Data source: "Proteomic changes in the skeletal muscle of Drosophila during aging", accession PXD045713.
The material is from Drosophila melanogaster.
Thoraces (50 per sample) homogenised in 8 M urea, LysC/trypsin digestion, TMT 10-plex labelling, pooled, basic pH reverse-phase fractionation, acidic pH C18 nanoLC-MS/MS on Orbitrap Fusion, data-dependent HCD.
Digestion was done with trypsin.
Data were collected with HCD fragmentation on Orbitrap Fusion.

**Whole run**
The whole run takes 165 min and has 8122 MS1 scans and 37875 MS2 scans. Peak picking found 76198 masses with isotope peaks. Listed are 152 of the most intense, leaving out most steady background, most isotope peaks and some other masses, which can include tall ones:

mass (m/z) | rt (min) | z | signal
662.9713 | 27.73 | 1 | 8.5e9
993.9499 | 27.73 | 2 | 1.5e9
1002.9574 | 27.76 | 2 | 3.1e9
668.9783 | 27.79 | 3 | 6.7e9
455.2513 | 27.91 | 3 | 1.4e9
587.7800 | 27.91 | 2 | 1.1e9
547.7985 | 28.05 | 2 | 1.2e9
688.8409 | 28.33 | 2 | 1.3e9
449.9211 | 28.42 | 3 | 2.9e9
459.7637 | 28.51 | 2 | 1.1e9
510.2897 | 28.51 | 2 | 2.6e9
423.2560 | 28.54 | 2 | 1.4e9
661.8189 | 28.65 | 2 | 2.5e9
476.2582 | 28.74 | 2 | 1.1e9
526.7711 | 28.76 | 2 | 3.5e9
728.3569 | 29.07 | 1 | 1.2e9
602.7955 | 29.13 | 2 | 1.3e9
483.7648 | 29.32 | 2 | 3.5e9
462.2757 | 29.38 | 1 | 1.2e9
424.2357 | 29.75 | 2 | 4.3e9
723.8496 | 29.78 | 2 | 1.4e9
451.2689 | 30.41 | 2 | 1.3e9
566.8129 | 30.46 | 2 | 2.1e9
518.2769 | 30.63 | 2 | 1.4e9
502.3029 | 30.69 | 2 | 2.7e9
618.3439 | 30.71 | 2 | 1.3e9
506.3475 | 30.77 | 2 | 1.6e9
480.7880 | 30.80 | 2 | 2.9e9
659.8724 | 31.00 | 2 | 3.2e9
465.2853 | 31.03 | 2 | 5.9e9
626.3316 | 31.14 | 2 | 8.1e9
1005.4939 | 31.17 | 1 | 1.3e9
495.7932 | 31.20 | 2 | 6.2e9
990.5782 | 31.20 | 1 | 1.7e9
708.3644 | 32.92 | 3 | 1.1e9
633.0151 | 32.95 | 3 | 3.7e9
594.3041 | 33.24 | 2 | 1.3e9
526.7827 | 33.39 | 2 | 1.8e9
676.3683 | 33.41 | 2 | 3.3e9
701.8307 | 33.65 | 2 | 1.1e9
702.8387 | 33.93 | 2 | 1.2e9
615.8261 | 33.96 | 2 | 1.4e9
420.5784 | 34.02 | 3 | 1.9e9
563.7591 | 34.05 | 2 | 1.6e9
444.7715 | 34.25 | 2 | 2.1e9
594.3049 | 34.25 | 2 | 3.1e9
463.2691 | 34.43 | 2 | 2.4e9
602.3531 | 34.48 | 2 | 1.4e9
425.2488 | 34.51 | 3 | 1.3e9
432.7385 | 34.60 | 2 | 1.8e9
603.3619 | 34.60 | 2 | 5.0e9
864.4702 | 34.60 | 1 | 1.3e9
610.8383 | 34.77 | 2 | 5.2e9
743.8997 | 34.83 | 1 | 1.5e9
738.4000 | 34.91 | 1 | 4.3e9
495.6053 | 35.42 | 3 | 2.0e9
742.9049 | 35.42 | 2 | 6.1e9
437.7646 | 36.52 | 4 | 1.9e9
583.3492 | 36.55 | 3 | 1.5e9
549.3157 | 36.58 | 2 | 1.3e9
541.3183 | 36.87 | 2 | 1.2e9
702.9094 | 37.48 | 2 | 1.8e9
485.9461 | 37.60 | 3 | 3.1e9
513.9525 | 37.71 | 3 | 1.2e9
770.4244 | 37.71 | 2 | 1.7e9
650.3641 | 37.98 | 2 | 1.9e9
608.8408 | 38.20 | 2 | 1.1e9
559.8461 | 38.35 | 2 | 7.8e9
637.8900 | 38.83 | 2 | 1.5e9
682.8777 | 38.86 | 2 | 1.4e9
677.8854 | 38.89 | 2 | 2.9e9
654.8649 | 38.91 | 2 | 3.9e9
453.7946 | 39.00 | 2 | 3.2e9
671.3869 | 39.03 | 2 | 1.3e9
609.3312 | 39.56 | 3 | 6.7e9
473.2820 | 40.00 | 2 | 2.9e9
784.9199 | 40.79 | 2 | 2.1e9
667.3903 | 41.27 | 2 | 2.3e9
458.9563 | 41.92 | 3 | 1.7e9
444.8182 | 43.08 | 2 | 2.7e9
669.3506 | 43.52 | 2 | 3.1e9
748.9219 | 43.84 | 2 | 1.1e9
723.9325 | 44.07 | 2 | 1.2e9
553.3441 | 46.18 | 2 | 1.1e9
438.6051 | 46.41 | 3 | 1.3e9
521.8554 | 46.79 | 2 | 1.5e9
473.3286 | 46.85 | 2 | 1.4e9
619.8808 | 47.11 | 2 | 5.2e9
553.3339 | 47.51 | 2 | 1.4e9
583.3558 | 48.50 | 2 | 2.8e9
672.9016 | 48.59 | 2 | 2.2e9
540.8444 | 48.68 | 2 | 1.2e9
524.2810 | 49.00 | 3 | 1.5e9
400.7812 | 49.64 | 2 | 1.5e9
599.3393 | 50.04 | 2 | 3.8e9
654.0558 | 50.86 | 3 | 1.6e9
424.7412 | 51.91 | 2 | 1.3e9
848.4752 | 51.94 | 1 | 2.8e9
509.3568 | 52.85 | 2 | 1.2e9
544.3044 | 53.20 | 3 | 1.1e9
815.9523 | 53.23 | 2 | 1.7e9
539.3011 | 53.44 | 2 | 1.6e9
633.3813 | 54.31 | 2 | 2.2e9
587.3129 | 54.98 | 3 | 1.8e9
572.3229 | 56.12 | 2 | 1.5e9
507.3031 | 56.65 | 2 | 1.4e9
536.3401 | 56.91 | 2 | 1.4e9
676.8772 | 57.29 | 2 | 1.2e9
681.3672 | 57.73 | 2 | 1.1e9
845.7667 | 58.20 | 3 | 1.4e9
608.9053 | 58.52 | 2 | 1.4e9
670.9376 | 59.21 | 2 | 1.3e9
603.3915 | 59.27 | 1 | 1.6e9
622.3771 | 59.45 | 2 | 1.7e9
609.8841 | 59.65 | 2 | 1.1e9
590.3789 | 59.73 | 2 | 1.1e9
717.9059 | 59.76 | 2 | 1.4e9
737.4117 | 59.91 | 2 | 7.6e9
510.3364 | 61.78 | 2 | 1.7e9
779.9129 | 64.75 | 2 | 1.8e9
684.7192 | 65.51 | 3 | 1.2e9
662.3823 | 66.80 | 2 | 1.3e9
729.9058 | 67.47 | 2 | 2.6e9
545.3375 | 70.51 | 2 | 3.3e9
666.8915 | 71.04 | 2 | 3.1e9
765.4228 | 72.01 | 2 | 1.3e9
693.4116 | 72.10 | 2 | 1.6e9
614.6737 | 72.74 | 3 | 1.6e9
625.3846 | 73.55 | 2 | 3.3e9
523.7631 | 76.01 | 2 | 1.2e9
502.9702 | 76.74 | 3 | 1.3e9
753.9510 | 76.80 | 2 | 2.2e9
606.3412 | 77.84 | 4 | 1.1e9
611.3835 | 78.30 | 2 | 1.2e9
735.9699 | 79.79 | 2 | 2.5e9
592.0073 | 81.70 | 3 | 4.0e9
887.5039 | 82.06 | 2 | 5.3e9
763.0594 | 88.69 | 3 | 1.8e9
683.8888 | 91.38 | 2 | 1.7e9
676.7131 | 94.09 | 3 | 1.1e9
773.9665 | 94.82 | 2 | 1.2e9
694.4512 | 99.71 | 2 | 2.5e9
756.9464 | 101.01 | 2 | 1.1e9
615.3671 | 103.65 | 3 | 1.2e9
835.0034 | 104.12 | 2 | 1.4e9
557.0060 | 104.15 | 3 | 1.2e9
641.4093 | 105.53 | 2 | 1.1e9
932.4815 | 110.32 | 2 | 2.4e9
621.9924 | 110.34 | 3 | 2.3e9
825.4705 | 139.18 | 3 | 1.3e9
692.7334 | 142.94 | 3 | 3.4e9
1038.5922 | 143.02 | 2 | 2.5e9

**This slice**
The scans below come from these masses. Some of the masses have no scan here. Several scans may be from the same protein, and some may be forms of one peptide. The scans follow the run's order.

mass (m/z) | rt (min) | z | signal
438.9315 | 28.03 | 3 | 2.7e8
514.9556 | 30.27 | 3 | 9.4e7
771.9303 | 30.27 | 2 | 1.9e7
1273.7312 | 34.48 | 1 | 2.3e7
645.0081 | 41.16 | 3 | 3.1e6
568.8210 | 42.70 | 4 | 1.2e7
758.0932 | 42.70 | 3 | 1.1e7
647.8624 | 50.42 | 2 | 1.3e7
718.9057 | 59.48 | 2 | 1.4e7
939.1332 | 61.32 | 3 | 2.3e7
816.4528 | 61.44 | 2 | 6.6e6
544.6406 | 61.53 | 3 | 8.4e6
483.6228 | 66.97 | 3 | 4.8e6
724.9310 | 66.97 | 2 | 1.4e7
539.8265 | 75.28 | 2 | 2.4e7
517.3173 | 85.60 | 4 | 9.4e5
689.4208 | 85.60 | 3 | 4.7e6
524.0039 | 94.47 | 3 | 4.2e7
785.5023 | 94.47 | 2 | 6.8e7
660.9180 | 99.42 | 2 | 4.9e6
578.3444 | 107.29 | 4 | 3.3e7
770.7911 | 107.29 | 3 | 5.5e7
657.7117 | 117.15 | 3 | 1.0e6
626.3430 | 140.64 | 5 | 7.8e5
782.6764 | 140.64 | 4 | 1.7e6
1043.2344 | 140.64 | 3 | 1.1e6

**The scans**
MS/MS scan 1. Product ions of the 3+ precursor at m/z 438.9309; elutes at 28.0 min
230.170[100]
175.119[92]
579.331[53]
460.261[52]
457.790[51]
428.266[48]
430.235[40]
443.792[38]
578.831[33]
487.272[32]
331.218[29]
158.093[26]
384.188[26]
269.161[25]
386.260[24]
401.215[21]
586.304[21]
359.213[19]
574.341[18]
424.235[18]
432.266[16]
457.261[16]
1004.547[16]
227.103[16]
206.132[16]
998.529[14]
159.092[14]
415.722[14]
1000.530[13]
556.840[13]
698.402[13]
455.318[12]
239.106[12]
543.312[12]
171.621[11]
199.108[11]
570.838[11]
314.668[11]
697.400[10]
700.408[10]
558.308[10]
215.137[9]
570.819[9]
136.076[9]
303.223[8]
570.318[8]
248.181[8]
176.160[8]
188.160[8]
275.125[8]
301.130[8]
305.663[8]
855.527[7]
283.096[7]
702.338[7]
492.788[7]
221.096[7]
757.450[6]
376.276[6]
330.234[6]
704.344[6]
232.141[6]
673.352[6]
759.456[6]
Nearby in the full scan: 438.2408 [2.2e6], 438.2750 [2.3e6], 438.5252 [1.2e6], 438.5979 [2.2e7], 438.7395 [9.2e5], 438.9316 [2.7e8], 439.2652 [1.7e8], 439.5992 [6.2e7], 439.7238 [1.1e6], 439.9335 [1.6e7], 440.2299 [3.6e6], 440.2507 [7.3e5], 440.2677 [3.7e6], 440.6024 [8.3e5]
Labelled peaks: 158.093 is y1-NH3, 175.119 is y1, 230.170 is cleaved tag, 303.223 is a1, 331.218 is b1, 384.188 is y3-NH3, 401.215 is y3, 428.266 is y5²⁺, 432.266 is a2, 457.790 is b4²⁺, 460.261 is b2, 492.788 is y6²⁺, 570.838 is b6²⁺, 855.527 is y5
Top hit: [+229.1629]-TEPK[+229.1629]PER, probability 80%
From: MICOS complex subunit (Mic26-27, Q9VEY5), if the peptide is right

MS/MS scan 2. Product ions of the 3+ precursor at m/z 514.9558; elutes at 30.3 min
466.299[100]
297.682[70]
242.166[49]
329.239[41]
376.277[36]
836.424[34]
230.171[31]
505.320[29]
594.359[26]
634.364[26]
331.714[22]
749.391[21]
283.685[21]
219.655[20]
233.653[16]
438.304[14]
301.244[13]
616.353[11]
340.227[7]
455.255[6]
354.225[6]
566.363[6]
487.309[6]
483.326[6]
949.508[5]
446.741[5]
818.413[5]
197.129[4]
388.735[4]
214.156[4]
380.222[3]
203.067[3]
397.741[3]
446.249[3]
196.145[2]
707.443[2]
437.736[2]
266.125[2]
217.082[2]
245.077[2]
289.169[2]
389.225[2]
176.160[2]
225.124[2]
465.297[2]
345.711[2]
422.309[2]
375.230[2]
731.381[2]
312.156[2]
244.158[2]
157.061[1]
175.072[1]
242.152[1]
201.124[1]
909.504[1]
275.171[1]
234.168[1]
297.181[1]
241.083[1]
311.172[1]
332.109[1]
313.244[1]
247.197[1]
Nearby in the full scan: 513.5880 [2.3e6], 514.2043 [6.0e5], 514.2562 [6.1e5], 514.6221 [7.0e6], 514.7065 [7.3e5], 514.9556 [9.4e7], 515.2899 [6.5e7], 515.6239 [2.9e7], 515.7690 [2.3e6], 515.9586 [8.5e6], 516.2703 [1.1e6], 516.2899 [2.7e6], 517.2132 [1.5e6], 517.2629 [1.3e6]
Labelled peaks: 175.072 is internal SD-CO, 201.124 is internal LS, 203.067 is internal SD, 214.156 is internal QL-CO, 217.082 is internal DE-CO, 230.171 is cleaved tag, 233.653 is b2²⁺, 242.152 is internal QL, 244.158 is y2-H2O²⁺, 245.077 is internal DE, 266.125 is internal HQ, 289.169 is b3-NH3²⁺, 297.682 is b3²⁺, 301.244 is a1, 329.239 is b1, 332.109 is internal SDE, 345.711 is b4-NH3²⁺, 354.225 is b4²⁺, 376.277 is y1, 388.735 is b5-H2O²⁺, 389.225 is b5-NH3²⁺, 397.741 is b5²⁺, 438.304 is a2, 446.249 is b6-H2O²⁺, 446.741 is b6-NH3²⁺, 455.255 is b6²⁺, 466.299 is b2, 487.309 is y2-H2O, 505.320 is y2, 566.363 is a3, 594.359 is b3, 616.353 is y3-H2O, 634.364 is y3, 707.443 is b4, 731.381 is y4-H2O, 749.391 is y4, 818.413 is y5-H2O, 836.424 is y5, 909.504 is b6, 949.508 is y6
Top hit: [+229.1629]-VHQLSDEEK[+229.1629], probability 99%
From: von Willebrand factor A domain-containing protein 8 (c12.2, M9PHH0)

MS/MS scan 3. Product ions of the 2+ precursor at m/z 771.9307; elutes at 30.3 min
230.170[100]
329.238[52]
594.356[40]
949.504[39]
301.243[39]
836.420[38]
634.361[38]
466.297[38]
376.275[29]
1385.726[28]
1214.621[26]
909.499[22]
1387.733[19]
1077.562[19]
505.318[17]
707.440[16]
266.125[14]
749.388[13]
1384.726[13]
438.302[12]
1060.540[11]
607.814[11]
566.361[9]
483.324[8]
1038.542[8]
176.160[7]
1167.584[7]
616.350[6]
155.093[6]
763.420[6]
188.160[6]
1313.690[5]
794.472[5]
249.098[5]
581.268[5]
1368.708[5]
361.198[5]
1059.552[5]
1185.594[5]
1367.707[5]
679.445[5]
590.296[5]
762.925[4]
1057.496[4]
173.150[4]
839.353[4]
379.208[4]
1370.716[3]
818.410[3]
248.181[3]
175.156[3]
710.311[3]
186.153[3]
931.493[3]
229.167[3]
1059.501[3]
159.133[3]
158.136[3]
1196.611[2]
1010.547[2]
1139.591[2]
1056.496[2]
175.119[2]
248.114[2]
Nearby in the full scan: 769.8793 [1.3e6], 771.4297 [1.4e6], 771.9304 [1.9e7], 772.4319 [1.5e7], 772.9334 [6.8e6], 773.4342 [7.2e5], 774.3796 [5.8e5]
The same neutral mass as scan 2, in a different charge state and at about the same time. The peaks in common include that scan's b4, b6, y1, y2, y3, y4, y5 and y6.
Labelled peaks: 230.170 is cleaved tag, 266.125 is internal HQ, 301.243 is a1, 329.238 is b1, 376.275 is y1, 379.208 is internal HQL, 438.302 is a2, 466.297 is b2, 505.318 is y2, 566.361 is a3, 594.356 is b3, 607.814 is y8²⁺, 616.350 is y3-H2O, 634.361 is y3, 679.445 is a4, 707.440 is b4, 749.388 is y4, 762.925 is prec-H2O²⁺, 763.420 is prec-NH3²⁺, 794.472 is b5, 818.410 is y5-H2O, 836.420 is y5, 909.499 is b6, 931.493 is y6-H2O, 949.504 is y6, 1010.547 is a7, 1038.542 is b7, 1059.552 is y7-H2O, 1060.540 is y7-NH3, 1077.562 is y7, 1139.591 is a8, 1167.584 is b8, 1196.611 is y8-H2O, 1214.621 is y8
Top hit: [+229.1629]-VHQLSDEEK[+229.1629], probability 99%
From: von Willebrand factor A domain-containing protein 8 (c12.2, M9PHH0)

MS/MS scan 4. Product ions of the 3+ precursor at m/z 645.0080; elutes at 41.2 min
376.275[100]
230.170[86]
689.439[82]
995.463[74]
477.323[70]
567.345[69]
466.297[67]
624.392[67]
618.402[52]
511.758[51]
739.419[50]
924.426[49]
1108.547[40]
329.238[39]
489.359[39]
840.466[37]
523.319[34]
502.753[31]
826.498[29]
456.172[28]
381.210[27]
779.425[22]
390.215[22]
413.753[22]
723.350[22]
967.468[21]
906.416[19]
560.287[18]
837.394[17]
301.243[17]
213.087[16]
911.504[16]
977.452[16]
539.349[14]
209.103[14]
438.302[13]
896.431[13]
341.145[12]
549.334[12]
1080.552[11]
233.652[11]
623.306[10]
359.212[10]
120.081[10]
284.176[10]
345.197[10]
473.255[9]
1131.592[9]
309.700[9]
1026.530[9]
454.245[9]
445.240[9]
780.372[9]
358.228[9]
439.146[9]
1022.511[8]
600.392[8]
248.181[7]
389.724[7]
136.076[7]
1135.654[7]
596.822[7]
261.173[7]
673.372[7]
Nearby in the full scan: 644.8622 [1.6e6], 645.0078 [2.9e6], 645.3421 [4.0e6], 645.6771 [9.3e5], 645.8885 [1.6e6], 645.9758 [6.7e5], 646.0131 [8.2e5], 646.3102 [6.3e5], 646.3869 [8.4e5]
Labelled peaks: 120.081 is Imm-F, 213.087 is internal PD, 230.170 is cleaved tag, 233.652 is b2²⁺, 284.176 is b3²⁺, 301.243 is a1, 329.238 is b1, 341.145 is internal PDQ, 376.275 is y1, 381.210 is b5-H2O²⁺, 390.215 is b5²⁺, 438.302 is a2, 445.240 is b6-H2O²⁺, 454.245 is b6²⁺, 456.172 is internal PDQD, 466.297 is b2, 477.323 is y2, 502.753 is b7-H2O²⁺, 511.758 is b7²⁺, 539.349 is a3, 549.334 is b3-H2O, 567.345 is b3, 624.392 is y3, 739.419 is y4, 779.425 is b5, 840.466 is y5, 911.504 is y6, 1022.511 is b7, 1026.530 is y7
Top hit: [+229.1629]-VHTPDQDATDFTK[+229.1629], probability 99%
From: Thiamine pyrophosphokinase 1 (Dmel\CG14721, Q8T4A5)

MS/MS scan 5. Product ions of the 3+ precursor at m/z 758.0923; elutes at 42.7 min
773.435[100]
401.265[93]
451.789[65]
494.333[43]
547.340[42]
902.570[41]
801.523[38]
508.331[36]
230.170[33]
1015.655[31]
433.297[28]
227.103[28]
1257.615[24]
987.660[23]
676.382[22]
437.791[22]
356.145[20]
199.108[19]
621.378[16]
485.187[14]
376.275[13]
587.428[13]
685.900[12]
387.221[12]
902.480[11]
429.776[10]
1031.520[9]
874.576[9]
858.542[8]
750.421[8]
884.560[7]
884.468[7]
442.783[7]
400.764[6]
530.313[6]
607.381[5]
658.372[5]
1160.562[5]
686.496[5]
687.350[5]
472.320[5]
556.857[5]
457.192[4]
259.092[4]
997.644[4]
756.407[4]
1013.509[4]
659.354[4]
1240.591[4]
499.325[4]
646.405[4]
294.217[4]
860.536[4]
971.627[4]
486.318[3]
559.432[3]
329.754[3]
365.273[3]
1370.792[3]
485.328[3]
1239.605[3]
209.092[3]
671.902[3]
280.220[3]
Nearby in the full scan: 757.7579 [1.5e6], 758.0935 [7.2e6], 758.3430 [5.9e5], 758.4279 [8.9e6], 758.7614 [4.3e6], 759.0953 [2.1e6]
Labelled peaks: 199.108 is internal PE-CO, 209.092 is internal PE-H2O, 227.103 is internal PE, 230.170 is cleaved tag, 259.092 is internal EE, 294.217 is b1²⁺, 356.145 is internal PEE, 376.275 is y1, 387.221 is y5²⁺, 401.265 is b3²⁺, 433.297 is y2, 442.783 is b4-H2O²⁺, 451.789 is b4²⁺, 485.187 is internal PEEE, 499.325 is b5-H2O²⁺, 508.331 is b5²⁺, 530.313 is y3-NH3, 547.340 is y3, 556.857 is b6²⁺, 559.432 is a1, 587.428 is b1, 621.378 is b7²⁺, 658.372 is y4-H2O, 659.354 is y4-NH3, 676.382 is y4, 685.900 is b8²⁺, 686.496 is b2, 750.421 is b9²⁺, 756.407 is y5-NH3, 773.435 is y5, 801.523 is b3, 874.576 is a4, 884.468 is y6-H2O, 884.560 is b4-H2O, 902.480 is y6, 902.570 is b4, 987.660 is a5, 997.644 is b5-H2O, 1013.509 is y7-H2O, 1015.655 is b5, 1031.520 is y7, 1160.562 is y8, 1239.605 is y9-H2O, 1240.591 is y9-NH3, 1257.615 is y9, 1370.792 is b8
Top hit: [+229.1629]-K[+229.1629]VDTIPEEEPENGK[+229.1629], probability 99%
From: Acinus, isoform A (Acn, Q9VJ12)

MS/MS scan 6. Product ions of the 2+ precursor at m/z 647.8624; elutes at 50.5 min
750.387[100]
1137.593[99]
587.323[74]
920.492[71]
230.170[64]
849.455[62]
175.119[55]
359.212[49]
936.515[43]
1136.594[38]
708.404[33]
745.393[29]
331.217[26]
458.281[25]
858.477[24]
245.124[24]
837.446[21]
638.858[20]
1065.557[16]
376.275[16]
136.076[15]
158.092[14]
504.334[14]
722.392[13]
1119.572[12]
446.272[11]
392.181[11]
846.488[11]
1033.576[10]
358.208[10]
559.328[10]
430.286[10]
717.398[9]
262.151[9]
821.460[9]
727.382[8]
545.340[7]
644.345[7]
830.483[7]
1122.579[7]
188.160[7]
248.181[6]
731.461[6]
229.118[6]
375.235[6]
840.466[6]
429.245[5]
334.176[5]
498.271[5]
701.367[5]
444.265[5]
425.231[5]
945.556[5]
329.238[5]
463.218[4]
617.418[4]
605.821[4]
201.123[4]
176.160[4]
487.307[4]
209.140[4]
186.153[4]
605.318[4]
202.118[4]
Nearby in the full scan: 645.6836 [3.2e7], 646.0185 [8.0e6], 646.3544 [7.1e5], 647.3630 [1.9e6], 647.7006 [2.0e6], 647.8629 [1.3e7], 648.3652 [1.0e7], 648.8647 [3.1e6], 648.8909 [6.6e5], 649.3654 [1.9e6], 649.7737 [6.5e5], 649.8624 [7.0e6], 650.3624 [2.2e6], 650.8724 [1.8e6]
Labelled peaks: 136.076 is Imm-Y, 158.092 is y1-NH3, 175.119 is y1, 201.123 is internal LS, 229.118 is internal VE, 230.170 is cleaved tag, 245.124 is y2-NH3, 262.151 is y2, 331.217 is a1, 334.176 is internal YVA, 358.208 is y3-NH3, 359.212 is b1, 375.235 is y3, 392.181 is internal VEY, 429.245 is y4-NH3, 430.286 is a2, 446.272 is y4, 458.281 is b2, 463.218 is internal EYVA, 545.340 is y5, 559.328 is a3, 587.323 is b3, 638.858 is prec-H2O²⁺, 708.404 is y6, 722.392 is a4, 750.387 is b4, 821.460 is a5, 837.446 is y7, 849.455 is b5, 920.492 is b6, 936.515 is y8, 1033.576 is b7
Top hit: [+229.1629]-EVEYVALSR, probability 99%
From: von Willebrand factor A domain-containing protein 8 (c12.2, M9PHH0)
Another precursor seems to contribute: [+229.1629]-VEEGTLHVDNIQK[+229.1629] (3+, m/z 647.37): 376.275 is y1, 504.334 is y2, 617.418 is y3, 644.345 is b4, 731.461 is y4, 745.393 is b5, 846.488 is y5, 858.477 is b6, 945.556 is y6

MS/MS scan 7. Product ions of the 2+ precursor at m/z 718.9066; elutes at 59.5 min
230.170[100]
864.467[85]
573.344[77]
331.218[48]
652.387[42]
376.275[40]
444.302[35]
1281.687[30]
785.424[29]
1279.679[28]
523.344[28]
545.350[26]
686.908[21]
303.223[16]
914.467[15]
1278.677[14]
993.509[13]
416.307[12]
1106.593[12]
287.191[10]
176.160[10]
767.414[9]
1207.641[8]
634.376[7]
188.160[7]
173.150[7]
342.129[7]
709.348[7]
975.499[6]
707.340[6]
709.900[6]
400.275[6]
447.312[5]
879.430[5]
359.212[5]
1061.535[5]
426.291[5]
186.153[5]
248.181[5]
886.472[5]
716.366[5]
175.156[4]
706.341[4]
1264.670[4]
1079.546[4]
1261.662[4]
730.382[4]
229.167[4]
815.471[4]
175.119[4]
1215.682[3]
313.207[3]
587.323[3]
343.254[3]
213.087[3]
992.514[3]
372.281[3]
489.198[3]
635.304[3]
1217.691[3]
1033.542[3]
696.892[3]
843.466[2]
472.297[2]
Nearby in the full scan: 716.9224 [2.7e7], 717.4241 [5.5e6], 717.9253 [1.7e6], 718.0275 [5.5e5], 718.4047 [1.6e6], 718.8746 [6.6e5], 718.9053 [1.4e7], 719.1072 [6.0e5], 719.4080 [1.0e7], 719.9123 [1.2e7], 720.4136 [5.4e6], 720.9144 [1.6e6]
Labelled peaks: 213.087 is internal PD, 230.170 is cleaved tag, 303.223 is a1, 331.218 is b1, 342.129 is internal EPD, 376.275 is y1, 416.307 is a2, 426.291 is b2-H2O, 444.302 is b2, 489.198 is internal PDEF, 523.344 is y2, 545.350 is a3, 573.344 is b3, 634.376 is y3-H2O, 652.387 is y3, 709.900 is prec-H2O²⁺, 767.414 is y4, 785.424 is b5, 864.467 is y5, 886.472 is a6, 914.467 is b6, 975.499 is y6-H2O, 993.509 is y6, 1033.542 is a7, 1061.535 is b7, 1106.593 is y7
Top hit: [+229.1629]-TLEPDEFK[+229.1629], probability 99%
From: Ubiquitin carboxyl-terminal hydrolase 47 (Usp47, Q24574)

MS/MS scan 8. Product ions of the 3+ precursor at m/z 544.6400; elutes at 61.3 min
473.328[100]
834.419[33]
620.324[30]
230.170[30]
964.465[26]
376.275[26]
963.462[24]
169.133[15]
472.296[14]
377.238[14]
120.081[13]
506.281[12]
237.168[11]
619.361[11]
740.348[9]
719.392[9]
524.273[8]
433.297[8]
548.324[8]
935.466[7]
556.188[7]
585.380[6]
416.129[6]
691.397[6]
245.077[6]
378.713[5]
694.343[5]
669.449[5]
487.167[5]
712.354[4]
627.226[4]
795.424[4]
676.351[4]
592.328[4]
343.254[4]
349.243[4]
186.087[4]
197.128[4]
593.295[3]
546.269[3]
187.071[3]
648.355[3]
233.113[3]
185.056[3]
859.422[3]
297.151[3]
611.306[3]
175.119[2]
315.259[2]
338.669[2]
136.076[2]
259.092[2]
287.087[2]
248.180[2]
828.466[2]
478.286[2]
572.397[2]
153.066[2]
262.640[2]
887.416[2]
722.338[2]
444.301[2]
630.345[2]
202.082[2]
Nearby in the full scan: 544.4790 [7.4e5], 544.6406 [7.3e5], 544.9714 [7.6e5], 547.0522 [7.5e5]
Labelled peaks: 120.081 is Imm-F, 169.133 is internal PV-CO, 197.128 is internal PV, 230.170 is cleaved tag, 237.168 is y2²⁺, 245.077 is internal DE, 349.243 is a1, 376.275 is y1, 377.238 is b1, 473.328 is y2, 478.286 is a2, 506.281 is b2, 572.397 is y3, 592.328 is a3, 620.324 is b3, 669.449 is y4, 691.397 is a4, 719.392 is b4, 834.419 is b5, 935.466 is a6, 963.462 is b6, 964.465 is b6 13C
Top hit: [+229.1629]-FENVDEPVPK[+229.1629], probability 99%
From: Hermes, isoform A (hrm, Q7JWI7)

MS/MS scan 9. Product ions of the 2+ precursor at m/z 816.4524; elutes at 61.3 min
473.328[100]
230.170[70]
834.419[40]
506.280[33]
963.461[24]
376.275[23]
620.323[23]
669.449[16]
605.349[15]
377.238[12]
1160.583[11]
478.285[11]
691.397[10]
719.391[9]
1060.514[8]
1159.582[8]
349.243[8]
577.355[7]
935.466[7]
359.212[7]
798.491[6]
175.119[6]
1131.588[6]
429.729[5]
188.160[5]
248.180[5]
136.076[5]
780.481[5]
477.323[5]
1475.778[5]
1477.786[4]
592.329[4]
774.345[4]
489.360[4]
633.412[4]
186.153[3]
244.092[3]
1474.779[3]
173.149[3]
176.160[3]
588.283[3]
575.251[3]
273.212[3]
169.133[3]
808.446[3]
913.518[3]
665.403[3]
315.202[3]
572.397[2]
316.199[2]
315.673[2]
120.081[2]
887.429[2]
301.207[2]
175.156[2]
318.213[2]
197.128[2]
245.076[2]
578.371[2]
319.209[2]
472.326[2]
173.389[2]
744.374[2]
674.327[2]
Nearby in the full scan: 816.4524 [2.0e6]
Same neutral mass as scan 8, in a different charge state and at about the same time. Shared peaks include that scan's b3, b4, b5, b6, y1, y2, y3 and y4.
Labelled peaks: 120.081 is Imm-F, 169.133 is internal PV-CO, 197.128 is internal PV, 230.170 is cleaved tag, 244.092 is internal EN, 245.076 is internal DE, 349.243 is a1, 376.275 is y1, 377.238 is b1, 473.328 is y2, 478.285 is a2, 506.280 is b2, 572.397 is y3, 592.329 is a3, 620.323 is b3, 669.449 is y4, 691.397 is a4, 719.391 is b4, 780.481 is y5-H2O, 798.491 is y5, 834.419 is b5, 913.518 is y6, 935.466 is a6, 963.461 is b6, 1060.514 is b7, 1131.588 is a8, 1159.582 is b8, 1160.583 is b8 13C
Top hit: [+229.1629]-FENVDEPVPK[+229.1629], probability 99%
From: Hermes, isoform A (hrm, Q7JWI7)

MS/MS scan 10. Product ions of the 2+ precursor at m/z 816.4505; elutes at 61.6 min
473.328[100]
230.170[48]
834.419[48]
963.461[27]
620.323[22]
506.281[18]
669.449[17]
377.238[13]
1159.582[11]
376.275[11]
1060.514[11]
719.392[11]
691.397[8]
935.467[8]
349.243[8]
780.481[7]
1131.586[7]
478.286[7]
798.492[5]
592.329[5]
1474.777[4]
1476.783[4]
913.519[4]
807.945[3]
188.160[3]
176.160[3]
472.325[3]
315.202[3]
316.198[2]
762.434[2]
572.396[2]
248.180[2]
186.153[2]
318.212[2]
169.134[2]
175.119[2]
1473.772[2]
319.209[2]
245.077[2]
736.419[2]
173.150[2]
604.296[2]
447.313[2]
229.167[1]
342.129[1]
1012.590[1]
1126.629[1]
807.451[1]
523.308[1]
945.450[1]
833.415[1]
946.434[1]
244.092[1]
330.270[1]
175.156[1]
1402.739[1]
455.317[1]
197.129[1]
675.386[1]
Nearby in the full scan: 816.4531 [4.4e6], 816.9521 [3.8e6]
Same precursor as scan 9 and at about the same time. Recurring here: scan 9's b7, b8, y1, y2, y3, y4, y5 and y6.
Labelled peaks: 169.134 is internal PV-CO, 197.129 is internal PV, 230.170 is cleaved tag, 244.092 is internal EN, 245.077 is internal DE, 342.129 is internal DEP, 349.243 is a1, 376.275 is y1, 377.238 is b1, 455.317 is y2-H2O, 473.328 is y2, 478.286 is a2, 506.281 is b2, 572.396 is y3, 592.329 is a3, 620.323 is b3, 669.449 is y4, 691.397 is a4, 719.392 is b4, 780.481 is y5-H2O, 798.492 is y5, 807.451 is prec-H2O²⁺, 807.945 is prec-NH3²⁺, 834.419 is b5, 913.519 is y6, 935.467 is a6, 945.450 is b6-H2O, 946.434 is b6-NH3, 963.461 is b6, 1012.590 is y7, 1060.514 is b7, 1126.629 is y8, 1131.586 is a8, 1159.582 is b8
Top hit: [+229.1629]-FENVDEPVPK[+229.1629], probability 90%
From: Hermes, isoform A (hrm, Q7JWI7)

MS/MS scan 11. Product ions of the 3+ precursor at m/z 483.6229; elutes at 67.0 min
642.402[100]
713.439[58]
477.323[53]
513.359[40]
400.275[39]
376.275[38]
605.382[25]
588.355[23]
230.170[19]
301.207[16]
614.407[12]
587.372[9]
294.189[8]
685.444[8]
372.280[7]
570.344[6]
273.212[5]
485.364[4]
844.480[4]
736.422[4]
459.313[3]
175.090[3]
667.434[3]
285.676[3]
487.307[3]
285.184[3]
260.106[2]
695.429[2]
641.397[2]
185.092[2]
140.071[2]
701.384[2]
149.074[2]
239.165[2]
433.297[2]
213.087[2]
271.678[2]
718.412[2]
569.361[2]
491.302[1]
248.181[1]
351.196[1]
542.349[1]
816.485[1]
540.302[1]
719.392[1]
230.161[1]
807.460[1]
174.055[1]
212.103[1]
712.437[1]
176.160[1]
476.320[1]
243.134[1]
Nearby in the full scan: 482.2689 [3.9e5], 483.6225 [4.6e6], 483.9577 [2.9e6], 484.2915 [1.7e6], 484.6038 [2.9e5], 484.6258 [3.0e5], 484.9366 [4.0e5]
Labelled peaks: 230.161 is y2-H2O²⁺, 230.170 is cleaved tag, 239.165 is y2²⁺, 243.134 is internal LE, 260.106 is internal MQ, 273.212 is a1, 294.189 is y3-H2O²⁺, 301.207 is b1, 372.280 is a2, 376.275 is y1, 400.275 is b2, 459.313 is y2-H2O, 477.323 is y2, 485.364 is a3, 513.359 is b3, 587.372 is y3-H2O, 588.355 is y3-NH3, 605.382 is y3, 614.407 is a4, 642.402 is b4, 685.444 is a5, 695.429 is b5-H2O, 713.439 is b5, 718.412 is y4-H2O, 719.392 is y4-NH3, 736.422 is y4, 807.460 is y5, 816.485 is a6, 844.480 is b6
Top hit: [+229.1629]-AVLEAMQTK[+229.1629], probability 99%
From: von Willebrand factor A domain-containing protein 8 (c12.2, M9PHH0)

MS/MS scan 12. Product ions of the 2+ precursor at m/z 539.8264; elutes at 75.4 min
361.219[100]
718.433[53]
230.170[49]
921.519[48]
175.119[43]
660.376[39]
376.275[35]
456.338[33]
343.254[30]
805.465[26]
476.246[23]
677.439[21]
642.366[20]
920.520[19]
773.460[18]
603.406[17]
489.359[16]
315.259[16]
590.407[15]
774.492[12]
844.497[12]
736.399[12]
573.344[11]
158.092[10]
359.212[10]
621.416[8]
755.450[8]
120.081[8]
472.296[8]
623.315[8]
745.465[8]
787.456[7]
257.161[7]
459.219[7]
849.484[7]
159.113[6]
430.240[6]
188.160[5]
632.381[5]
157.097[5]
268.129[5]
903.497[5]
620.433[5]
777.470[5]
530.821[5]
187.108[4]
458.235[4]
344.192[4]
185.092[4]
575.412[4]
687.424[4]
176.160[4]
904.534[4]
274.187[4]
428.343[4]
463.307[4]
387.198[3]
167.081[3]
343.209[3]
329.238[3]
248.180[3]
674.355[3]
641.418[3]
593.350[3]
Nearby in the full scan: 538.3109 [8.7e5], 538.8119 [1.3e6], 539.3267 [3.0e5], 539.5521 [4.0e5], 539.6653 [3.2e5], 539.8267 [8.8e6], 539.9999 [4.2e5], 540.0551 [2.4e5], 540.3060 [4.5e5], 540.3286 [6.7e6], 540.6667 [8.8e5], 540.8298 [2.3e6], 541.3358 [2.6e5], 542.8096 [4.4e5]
Labelled peaks: 120.081 is Imm-F, 158.092 is y1-NH3, 159.113 is internal SV-CO, 175.119 is y1, 187.108 is internal SV, 230.170 is cleaved tag, 257.161 is y2-NH3, 274.187 is y2, 315.259 is a1, 343.209 is y3-H2O, 343.254 is b1, 344.192 is y3-NH3, 361.219 is y3, 428.343 is a2, 456.338 is b2, 458.235 is y4-H2O, 459.219 is y4-NH3, 476.246 is y4, 530.821 is prec-H2O²⁺, 575.412 is a3, 603.406 is b3, 623.315 is y5, 718.433 is b4, 736.399 is y6, 777.470 is a5, 787.456 is b5-H2O, 805.465 is b5, 904.534 is b6
Top hit: [+229.1629]-LLFDSVR, probability 99%
From: GH20802p (Dmel\CG2233, Q9W3L4)

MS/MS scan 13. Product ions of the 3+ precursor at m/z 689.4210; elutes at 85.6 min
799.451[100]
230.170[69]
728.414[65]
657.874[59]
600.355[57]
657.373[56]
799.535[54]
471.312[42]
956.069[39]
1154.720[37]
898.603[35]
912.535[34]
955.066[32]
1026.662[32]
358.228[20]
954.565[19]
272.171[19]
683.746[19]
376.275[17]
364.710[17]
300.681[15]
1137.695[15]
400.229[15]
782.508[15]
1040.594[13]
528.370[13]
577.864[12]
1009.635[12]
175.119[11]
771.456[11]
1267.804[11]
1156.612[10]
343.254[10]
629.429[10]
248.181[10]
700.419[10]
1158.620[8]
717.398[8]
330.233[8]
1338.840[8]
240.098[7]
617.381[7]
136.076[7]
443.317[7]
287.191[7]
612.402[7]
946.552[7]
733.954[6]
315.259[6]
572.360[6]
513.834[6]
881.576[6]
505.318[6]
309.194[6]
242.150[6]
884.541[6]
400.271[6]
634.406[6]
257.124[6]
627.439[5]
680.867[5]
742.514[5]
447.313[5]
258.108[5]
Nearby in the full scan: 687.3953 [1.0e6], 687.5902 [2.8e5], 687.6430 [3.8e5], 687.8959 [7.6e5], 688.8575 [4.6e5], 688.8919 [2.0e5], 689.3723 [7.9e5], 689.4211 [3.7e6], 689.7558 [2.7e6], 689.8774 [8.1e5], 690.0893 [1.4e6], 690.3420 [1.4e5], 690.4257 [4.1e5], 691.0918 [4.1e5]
Labelled peaks: 175.119 is y1, 230.170 is cleaved tag, 240.098 is internal EQ-H2O, 242.150 is internal IQ, 257.124 is internal QQ, 258.108 is internal EQ, 272.171 is y2, 287.191 is b1, 330.233 is a2, 358.228 is b2, 400.271 is y5²⁺, 443.317 is a3, 471.312 is b3, 505.318 is y7-NH3²⁺, 513.834 is y7²⁺, 528.370 is internal GIK[+229.1629], 572.360 is a4, 577.864 is y8²⁺, 600.355 is b4, 612.402 is y3-NH3, 627.439 is internal VGIK[+229.1629], 629.429 is y3, 634.406 is y9²⁺, 683.746 is prec-NH3³⁺, 700.419 is a5, 728.414 is b5, 733.954 is y11²⁺, 742.514 is y4, 771.456 is a6, 782.508 is y5-NH3, 799.451 is b6, 799.535 is y5, 881.576 is y6-NH3, 884.541 is a7, 898.603 is y6, 912.535 is b7, 1009.635 is y7-NH3, 1026.662 is y7, 1040.594 is b8, 1137.695 is y8-NH3, 1154.720 is y8, 1267.804 is y9, 1338.840 is y10
Top hit: [+229.1629]-GALEQAIQQVGIK[+229.1629]PR, probability 99%
From: von Willebrand factor A domain-containing protein 8 (c12.2, M9PHH0)

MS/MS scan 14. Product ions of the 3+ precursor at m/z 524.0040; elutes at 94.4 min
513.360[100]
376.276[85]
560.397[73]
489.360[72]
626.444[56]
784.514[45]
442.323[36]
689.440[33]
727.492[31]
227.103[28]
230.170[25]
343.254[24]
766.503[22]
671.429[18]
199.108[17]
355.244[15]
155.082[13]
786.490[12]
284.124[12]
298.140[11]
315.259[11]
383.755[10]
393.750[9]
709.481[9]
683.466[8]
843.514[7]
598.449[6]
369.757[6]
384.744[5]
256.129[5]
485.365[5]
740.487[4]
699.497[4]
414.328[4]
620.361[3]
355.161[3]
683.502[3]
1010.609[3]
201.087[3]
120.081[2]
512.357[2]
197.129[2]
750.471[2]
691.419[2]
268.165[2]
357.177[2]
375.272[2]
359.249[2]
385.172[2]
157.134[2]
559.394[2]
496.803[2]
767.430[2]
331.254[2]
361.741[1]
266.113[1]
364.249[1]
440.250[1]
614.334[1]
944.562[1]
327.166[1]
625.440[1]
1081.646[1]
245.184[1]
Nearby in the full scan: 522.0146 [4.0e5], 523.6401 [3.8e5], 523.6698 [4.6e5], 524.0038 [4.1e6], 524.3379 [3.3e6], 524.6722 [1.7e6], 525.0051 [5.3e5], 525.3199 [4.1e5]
Labelled peaks: 155.082 is internal GP, 199.108 is internal PE-CO, 201.087 is internal EA, 227.103 is internal PE, 230.170 is cleaved tag, 245.184 is y2²⁺, 256.129 is internal TGP, 266.113 is internal GPE-H2O, 284.124 is internal GPE, 298.140 is internal PEA, 315.259 is a1, 343.254 is b1, 355.161 is internal GPEA, 359.249 is y1-NH3, 376.276 is y1, 384.744 is y5-H2O²⁺, 385.172 is internal TGPE, 393.750 is y5²⁺, 414.328 is a2, 442.323 is b2, 485.365 is a3, 489.360 is y2, 513.360 is b3, 560.397 is y3, 598.449 is a4, 626.444 is b4, 671.429 is y4-H2O, 689.440 is y4, 699.497 is a5, 709.481 is b5-H2O, 727.492 is b5, 766.503 is b6-H2O, 784.514 is b6, 786.490 is y5, 843.514 is y6, 944.562 is y7, 1010.609 is b8, 1081.646 is b9
Top hit: [+229.1629]-IVALTGPEALK[+229.1629], probability 99%
From: Alanine--tRNA ligase, cytoplasmic (AlaRS, Q9VLM8)

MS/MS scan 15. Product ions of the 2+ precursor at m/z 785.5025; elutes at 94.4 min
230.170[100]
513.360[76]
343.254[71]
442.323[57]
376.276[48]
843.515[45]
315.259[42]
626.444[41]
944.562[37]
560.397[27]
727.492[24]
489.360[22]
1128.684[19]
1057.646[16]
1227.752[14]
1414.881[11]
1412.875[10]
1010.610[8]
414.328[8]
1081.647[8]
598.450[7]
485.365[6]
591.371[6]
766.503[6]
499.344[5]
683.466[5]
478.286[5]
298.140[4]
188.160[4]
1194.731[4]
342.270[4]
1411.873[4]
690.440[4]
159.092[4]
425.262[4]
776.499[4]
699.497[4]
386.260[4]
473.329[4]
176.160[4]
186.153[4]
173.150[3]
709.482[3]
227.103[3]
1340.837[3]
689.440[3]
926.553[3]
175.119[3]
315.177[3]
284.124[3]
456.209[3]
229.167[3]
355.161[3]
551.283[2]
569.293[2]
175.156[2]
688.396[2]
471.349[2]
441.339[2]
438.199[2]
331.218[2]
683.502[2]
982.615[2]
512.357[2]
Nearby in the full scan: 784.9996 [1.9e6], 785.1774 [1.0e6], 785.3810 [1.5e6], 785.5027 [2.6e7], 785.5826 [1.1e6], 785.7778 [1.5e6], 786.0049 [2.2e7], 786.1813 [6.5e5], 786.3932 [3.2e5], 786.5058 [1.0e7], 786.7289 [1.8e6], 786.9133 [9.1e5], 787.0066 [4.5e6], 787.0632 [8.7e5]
Same neutral mass as scan 14, at another charge and at about the same time. Shared peaks include that scan's b8, b9, y1, y2, y3, y4, y6 and y7.
Labelled peaks: 227.103 is internal PE, 230.170 is cleaved tag, 284.124 is internal GPE, 298.140 is internal PEA, 315.259 is a1, 343.254 is b1, 355.161 is internal GPEA, 376.276 is y1, 414.328 is a2, 442.323 is b2, 471.349 is y2-H2O, 485.365 is a3, 489.360 is y2, 513.360 is b3, 560.397 is y3, 598.450 is a4, 626.444 is b4, 689.440 is y4, 699.497 is a5, 709.482 is b5-H2O, 727.492 is b5, 766.503 is b6-H2O, 776.499 is prec-H2O²⁺, 843.515 is y6, 926.553 is y7-H2O, 944.562 is y7, 982.615 is a8, 1010.610 is b8, 1057.646 is y8, 1081.647 is b9, 1128.684 is y9, 1194.731 is b10, 1227.752 is y10
Top hit: [+229.1629]-IVALTGPEALK[+229.1629], probability 99%
From: Alanine--tRNA ligase, cytoplasmic (AlaRS, Q9VLM8)

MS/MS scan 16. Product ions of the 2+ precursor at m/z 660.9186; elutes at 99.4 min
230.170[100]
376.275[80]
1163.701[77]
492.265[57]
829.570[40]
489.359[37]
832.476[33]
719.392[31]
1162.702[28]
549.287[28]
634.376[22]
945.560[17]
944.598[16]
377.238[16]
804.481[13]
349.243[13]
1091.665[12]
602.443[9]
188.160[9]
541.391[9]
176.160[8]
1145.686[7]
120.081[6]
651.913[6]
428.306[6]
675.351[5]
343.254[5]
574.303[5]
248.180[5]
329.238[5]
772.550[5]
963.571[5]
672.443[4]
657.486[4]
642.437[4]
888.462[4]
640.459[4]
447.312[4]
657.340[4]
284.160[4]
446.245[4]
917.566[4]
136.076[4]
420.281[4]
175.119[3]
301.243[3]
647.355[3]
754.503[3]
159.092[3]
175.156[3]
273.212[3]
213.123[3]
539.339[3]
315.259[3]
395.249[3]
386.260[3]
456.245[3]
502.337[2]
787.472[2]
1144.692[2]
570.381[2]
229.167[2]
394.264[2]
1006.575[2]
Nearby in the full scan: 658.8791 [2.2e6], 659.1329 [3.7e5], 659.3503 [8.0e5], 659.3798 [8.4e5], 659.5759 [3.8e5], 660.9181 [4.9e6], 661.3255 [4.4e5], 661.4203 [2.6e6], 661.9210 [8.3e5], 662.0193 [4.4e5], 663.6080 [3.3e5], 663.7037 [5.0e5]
Labelled peaks: 120.081 is Imm-F, 230.170 is cleaved tag, 349.243 is a1, 376.275 is y1, 377.238 is b1, 489.359 is y2, 492.265 is b2, 549.287 is b3, 602.443 is y3, 642.437 is y4-NH3, 651.913 is prec-H2O²⁺, 719.392 is b5, 772.550 is y5, 804.481 is a6, 829.570 is y6, 832.476 is b6, 917.566 is a7, 944.598 is y7, 945.560 is b7
Top hit: [+229.1629]-FDGIGLIK[+229.1629], probability 98%
From: GH20802p (Dmel\CG2233, Q9W3L4)

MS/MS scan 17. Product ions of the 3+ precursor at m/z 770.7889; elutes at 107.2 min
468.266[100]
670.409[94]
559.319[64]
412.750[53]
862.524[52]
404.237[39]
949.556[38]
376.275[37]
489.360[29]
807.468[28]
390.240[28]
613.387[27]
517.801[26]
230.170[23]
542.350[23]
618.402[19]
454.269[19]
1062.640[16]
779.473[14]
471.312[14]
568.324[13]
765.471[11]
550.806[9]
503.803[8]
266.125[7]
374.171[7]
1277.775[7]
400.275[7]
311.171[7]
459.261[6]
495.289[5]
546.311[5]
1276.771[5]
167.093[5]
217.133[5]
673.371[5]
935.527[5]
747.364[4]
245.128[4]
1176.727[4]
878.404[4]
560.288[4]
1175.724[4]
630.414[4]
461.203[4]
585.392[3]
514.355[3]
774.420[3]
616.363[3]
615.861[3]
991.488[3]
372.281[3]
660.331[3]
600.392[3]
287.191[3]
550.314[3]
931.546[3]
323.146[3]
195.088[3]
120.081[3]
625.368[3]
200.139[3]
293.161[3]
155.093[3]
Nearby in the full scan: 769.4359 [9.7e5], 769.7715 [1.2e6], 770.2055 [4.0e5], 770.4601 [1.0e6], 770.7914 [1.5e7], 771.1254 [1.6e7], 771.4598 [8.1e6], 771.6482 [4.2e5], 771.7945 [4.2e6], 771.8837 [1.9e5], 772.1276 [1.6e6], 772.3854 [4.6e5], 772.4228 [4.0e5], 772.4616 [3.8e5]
Labelled peaks: 120.081 is Imm-F, 167.093 is internal GH-CO, 195.088 is internal GH, 217.133 is internal PF-CO, 230.170 is cleaved tag, 245.128 is internal PF, 266.125 is internal HQ, 287.191 is b1, 323.146 is internal GHQ, 372.281 is a2, 374.171 is internal PFE, 376.275 is y1, 400.275 is b2, 404.237 is b7²⁺, 459.261 is b8-H2O²⁺, 461.203 is internal SPFE, 468.266 is b8²⁺, 471.312 is b3, 489.360 is y2, 514.355 is a4, 517.801 is b9²⁺, 542.350 is b4, 559.319 is b10-H2O²⁺, 568.324 is b10²⁺, 585.392 is a5, 600.392 is y3-H2O, 613.387 is b5, 615.861 is b11-H2O²⁺, 616.363 is b11-H2O²⁺ 13C, 618.402 is y3, 670.409 is b6, 765.471 is y4, 779.473 is a7, 807.468 is b7, 862.524 is y5, 931.546 is y6-H2O, 935.527 is b8, 949.556 is y6, 1062.640 is y7, 1175.724 is y8, 1176.727 is y8 13C, 1276.771 is y9, 1277.775 is y9 13C
Top hit: [+229.1629]-GLAAAGHQVTIISPFELK[+229.1629], probability 99%
From: GM04645p (Ugt302C1, Q9VGT3)

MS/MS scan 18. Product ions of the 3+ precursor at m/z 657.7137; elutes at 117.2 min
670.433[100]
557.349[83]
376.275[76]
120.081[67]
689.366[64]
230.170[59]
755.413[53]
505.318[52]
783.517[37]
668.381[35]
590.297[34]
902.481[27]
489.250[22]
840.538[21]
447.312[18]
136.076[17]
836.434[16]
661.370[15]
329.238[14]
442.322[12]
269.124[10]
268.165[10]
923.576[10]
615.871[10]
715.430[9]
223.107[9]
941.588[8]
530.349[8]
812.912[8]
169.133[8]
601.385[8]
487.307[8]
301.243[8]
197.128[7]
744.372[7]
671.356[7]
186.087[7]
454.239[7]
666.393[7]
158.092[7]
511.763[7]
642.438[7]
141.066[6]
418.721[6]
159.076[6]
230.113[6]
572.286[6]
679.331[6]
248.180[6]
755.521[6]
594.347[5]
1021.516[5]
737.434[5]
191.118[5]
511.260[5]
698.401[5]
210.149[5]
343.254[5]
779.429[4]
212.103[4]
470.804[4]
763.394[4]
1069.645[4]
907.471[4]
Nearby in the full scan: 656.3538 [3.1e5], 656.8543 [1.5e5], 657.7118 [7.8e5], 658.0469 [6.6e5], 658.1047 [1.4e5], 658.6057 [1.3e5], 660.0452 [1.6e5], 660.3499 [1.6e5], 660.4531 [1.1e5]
Labelled peaks: 120.081 is Imm-F, 136.076 is Imm-Y, 141.066 is internal GT-H2O, 159.076 is internal GT, 212.103 is internal TQ-H2O, 230.113 is internal TQ, 230.170 is cleaved tag, 301.243 is a1, 329.238 is b1, 376.275 is y1, 442.322 is b2, 487.307 is y2-H2O, 505.318 is y2, 557.349 is b3, 642.438 is a4, 668.381 is y3, 670.433 is b4, 755.413 is y4, 755.521 is a5, 783.517 is b5, 840.538 is b6, 902.481 is y5, 923.576 is b7-H2O, 941.588 is b7, 1069.645 is b8
Top hit: [+229.1629]-VIDLIGTQFSYEK[+229.1629], probability 99%
From: Ubiquitin carboxyl-terminal hydrolase 47 (Usp47, Q24574)

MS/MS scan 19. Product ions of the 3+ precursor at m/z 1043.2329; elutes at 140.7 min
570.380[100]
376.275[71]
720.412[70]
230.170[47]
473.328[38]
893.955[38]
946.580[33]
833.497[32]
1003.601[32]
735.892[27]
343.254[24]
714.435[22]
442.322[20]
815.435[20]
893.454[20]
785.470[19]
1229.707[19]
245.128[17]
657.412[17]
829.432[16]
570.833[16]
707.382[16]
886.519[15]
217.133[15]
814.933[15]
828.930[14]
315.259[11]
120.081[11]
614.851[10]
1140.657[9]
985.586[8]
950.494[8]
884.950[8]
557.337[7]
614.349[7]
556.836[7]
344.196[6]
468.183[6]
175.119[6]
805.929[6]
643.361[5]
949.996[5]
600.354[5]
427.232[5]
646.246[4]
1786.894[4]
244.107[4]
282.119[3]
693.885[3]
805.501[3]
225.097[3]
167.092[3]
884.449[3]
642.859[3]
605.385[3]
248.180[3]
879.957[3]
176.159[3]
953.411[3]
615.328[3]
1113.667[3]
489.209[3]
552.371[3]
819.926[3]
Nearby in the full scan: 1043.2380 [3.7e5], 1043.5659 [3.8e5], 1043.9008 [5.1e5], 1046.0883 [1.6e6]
Labelled peaks: 120.081 is Imm-F, 217.133 is internal PF-CO, 225.097 is internal HS, 230.170 is cleaved tag, 244.107 is internal GW, 245.128 is internal PF, 282.119 is internal GHS, 315.259 is a1, 343.254 is b1, 344.196 is internal PFV, 376.275 is y1, 442.322 is b2, 473.328 is y2, 552.371 is y3-H2O, 570.380 is y3, 570.833 is b8²⁺, 605.385 is b3, 614.349 is b9²⁺, 614.851 is b9²⁺ 13C, 642.859 is b10²⁺, 657.412 is y4, 707.382 is b11²⁺, 714.435 is y5, 720.412 is b4, 735.892 is b12²⁺, 785.470 is y6, 805.501 is a5, 819.926 is b13-H2O²⁺, 828.930 is b13²⁺, 829.432 is b13²⁺ 13C, 833.497 is b5, 884.449 is b14-H2O²⁺, 886.519 is y7, 893.454 is b14²⁺, 893.955 is b14²⁺ 13C, 946.580 is b6, 949.996 is b15²⁺, 950.494 is b15²⁺ 13C, 985.586 is y8, 1003.601 is b7, 1140.657 is b8, 1229.707 is y10
Top hit: [+229.1629]-IVYDIIGHSGEGWEIPFVTAGSPPK[+229.1629], probability 99%
From: von Willebrand factor A domain-containing protein 8 (c12.2, M9PHH0)

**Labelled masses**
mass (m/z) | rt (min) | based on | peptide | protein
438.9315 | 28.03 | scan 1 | [+229.1629]-TEPK[+229.1629]PER (uncertain) | Mic26-27, if the peptide is right
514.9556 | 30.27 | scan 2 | [+229.1629]-VHQLSDEEK[+229.1629] | c12.2
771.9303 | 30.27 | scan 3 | [+229.1629]-VHQLSDEEK[+229.1629] | c12.2
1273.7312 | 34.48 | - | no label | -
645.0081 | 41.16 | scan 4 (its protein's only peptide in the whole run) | [+229.1629]-VHTPDQDATDFTK[+229.1629] | Thiamine pyrophosphokinase 1 (Q8T4A5) (rests on one peptide)
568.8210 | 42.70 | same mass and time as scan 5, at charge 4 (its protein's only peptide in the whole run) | [+229.1629]-K[+229.1629]VDTIPEEEPENGK[+229.1629] | Acn (rests on one peptide)
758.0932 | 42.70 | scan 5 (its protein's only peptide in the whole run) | [+229.1629]-K[+229.1629]VDTIPEEEPENGK[+229.1629] | Acn (rests on one peptide)
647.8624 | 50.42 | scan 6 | [+229.1629]-EVEYVALSR | c12.2
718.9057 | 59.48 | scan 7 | [+229.1629]-TLEPDEFK[+229.1629] | Usp47
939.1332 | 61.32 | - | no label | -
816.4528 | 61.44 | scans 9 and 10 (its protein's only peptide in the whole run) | [+229.1629]-FENVDEPVPK[+229.1629] | hrm (rests on one peptide)
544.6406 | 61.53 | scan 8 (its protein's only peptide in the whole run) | [+229.1629]-FENVDEPVPK[+229.1629] | hrm (rests on one peptide)
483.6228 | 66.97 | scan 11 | [+229.1629]-AVLEAMQTK[+229.1629] | c12.2
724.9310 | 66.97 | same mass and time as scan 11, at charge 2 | [+229.1629]-AVLEAMQTK[+229.1629] | c12.2
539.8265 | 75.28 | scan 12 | [+229.1629]-LLFDSVR | GH20802p (Q9W3L4)
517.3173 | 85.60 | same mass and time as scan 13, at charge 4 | [+229.1629]-GALEQAIQQVGIK[+229.1629]PR | c12.2
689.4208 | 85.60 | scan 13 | [+229.1629]-GALEQAIQQVGIK[+229.1629]PR | c12.2
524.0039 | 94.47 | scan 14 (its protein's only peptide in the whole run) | [+229.1629]-IVALTGPEALK[+229.1629] | AlaRS (rests on one peptide)
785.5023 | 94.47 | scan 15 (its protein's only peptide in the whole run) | [+229.1629]-IVALTGPEALK[+229.1629] | AlaRS (rests on one peptide)
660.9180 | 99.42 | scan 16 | [+229.1629]-FDGIGLIK[+229.1629] | GH20802p (Q9W3L4)
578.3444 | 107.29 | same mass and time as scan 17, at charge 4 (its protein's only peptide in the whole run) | [+229.1629]-GLAAAGHQVTIISPFELK[+229.1629] | Ugt302C1 (rests on one peptide)
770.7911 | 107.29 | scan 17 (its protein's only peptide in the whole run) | [+229.1629]-GLAAAGHQVTIISPFELK[+229.1629] | Ugt302C1 (rests on one peptide)
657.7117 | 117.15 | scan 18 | [+229.1629]-VIDLIGTQFSYEK[+229.1629] | Usp47
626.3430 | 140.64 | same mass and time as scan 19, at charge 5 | [+229.1629]-IVYDIIGHSGEGWEIPFVTAGSPPK[+229.1629] | c12.2
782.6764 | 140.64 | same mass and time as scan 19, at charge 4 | [+229.1629]-IVYDIIGHSGEGWEIPFVTAGSPPK[+229.1629] | c12.2
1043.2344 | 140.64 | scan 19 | [+229.1629]-IVYDIIGHSGEGWEIPFVTAGSPPK[+229.1629] | c12.2

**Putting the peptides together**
- Scans 2, 3, 6, 11, 13 and 19: 5 peptides of von Willebrand factor A domain-containing protein 8 (c12.2, M9PHH0). These scans cover residues 137-145, 691-705, 1095-1103, 1155-1163 and 1255-1279 of its 1403 residues.
- Scans 7 and 18: 2 peptides of Ubiquitin carboxyl-terminal hydrolase 47 (Usp47, Q24574). These scans cover residues 38-50 and 1280-1287 of its 1556 residues.
- Scans 12 and 16: 2 peptides of GH20802p (Dmel\CG2233, Q9W3L4). These scans cover residues 45-51 and 142-149 of its 414 residues.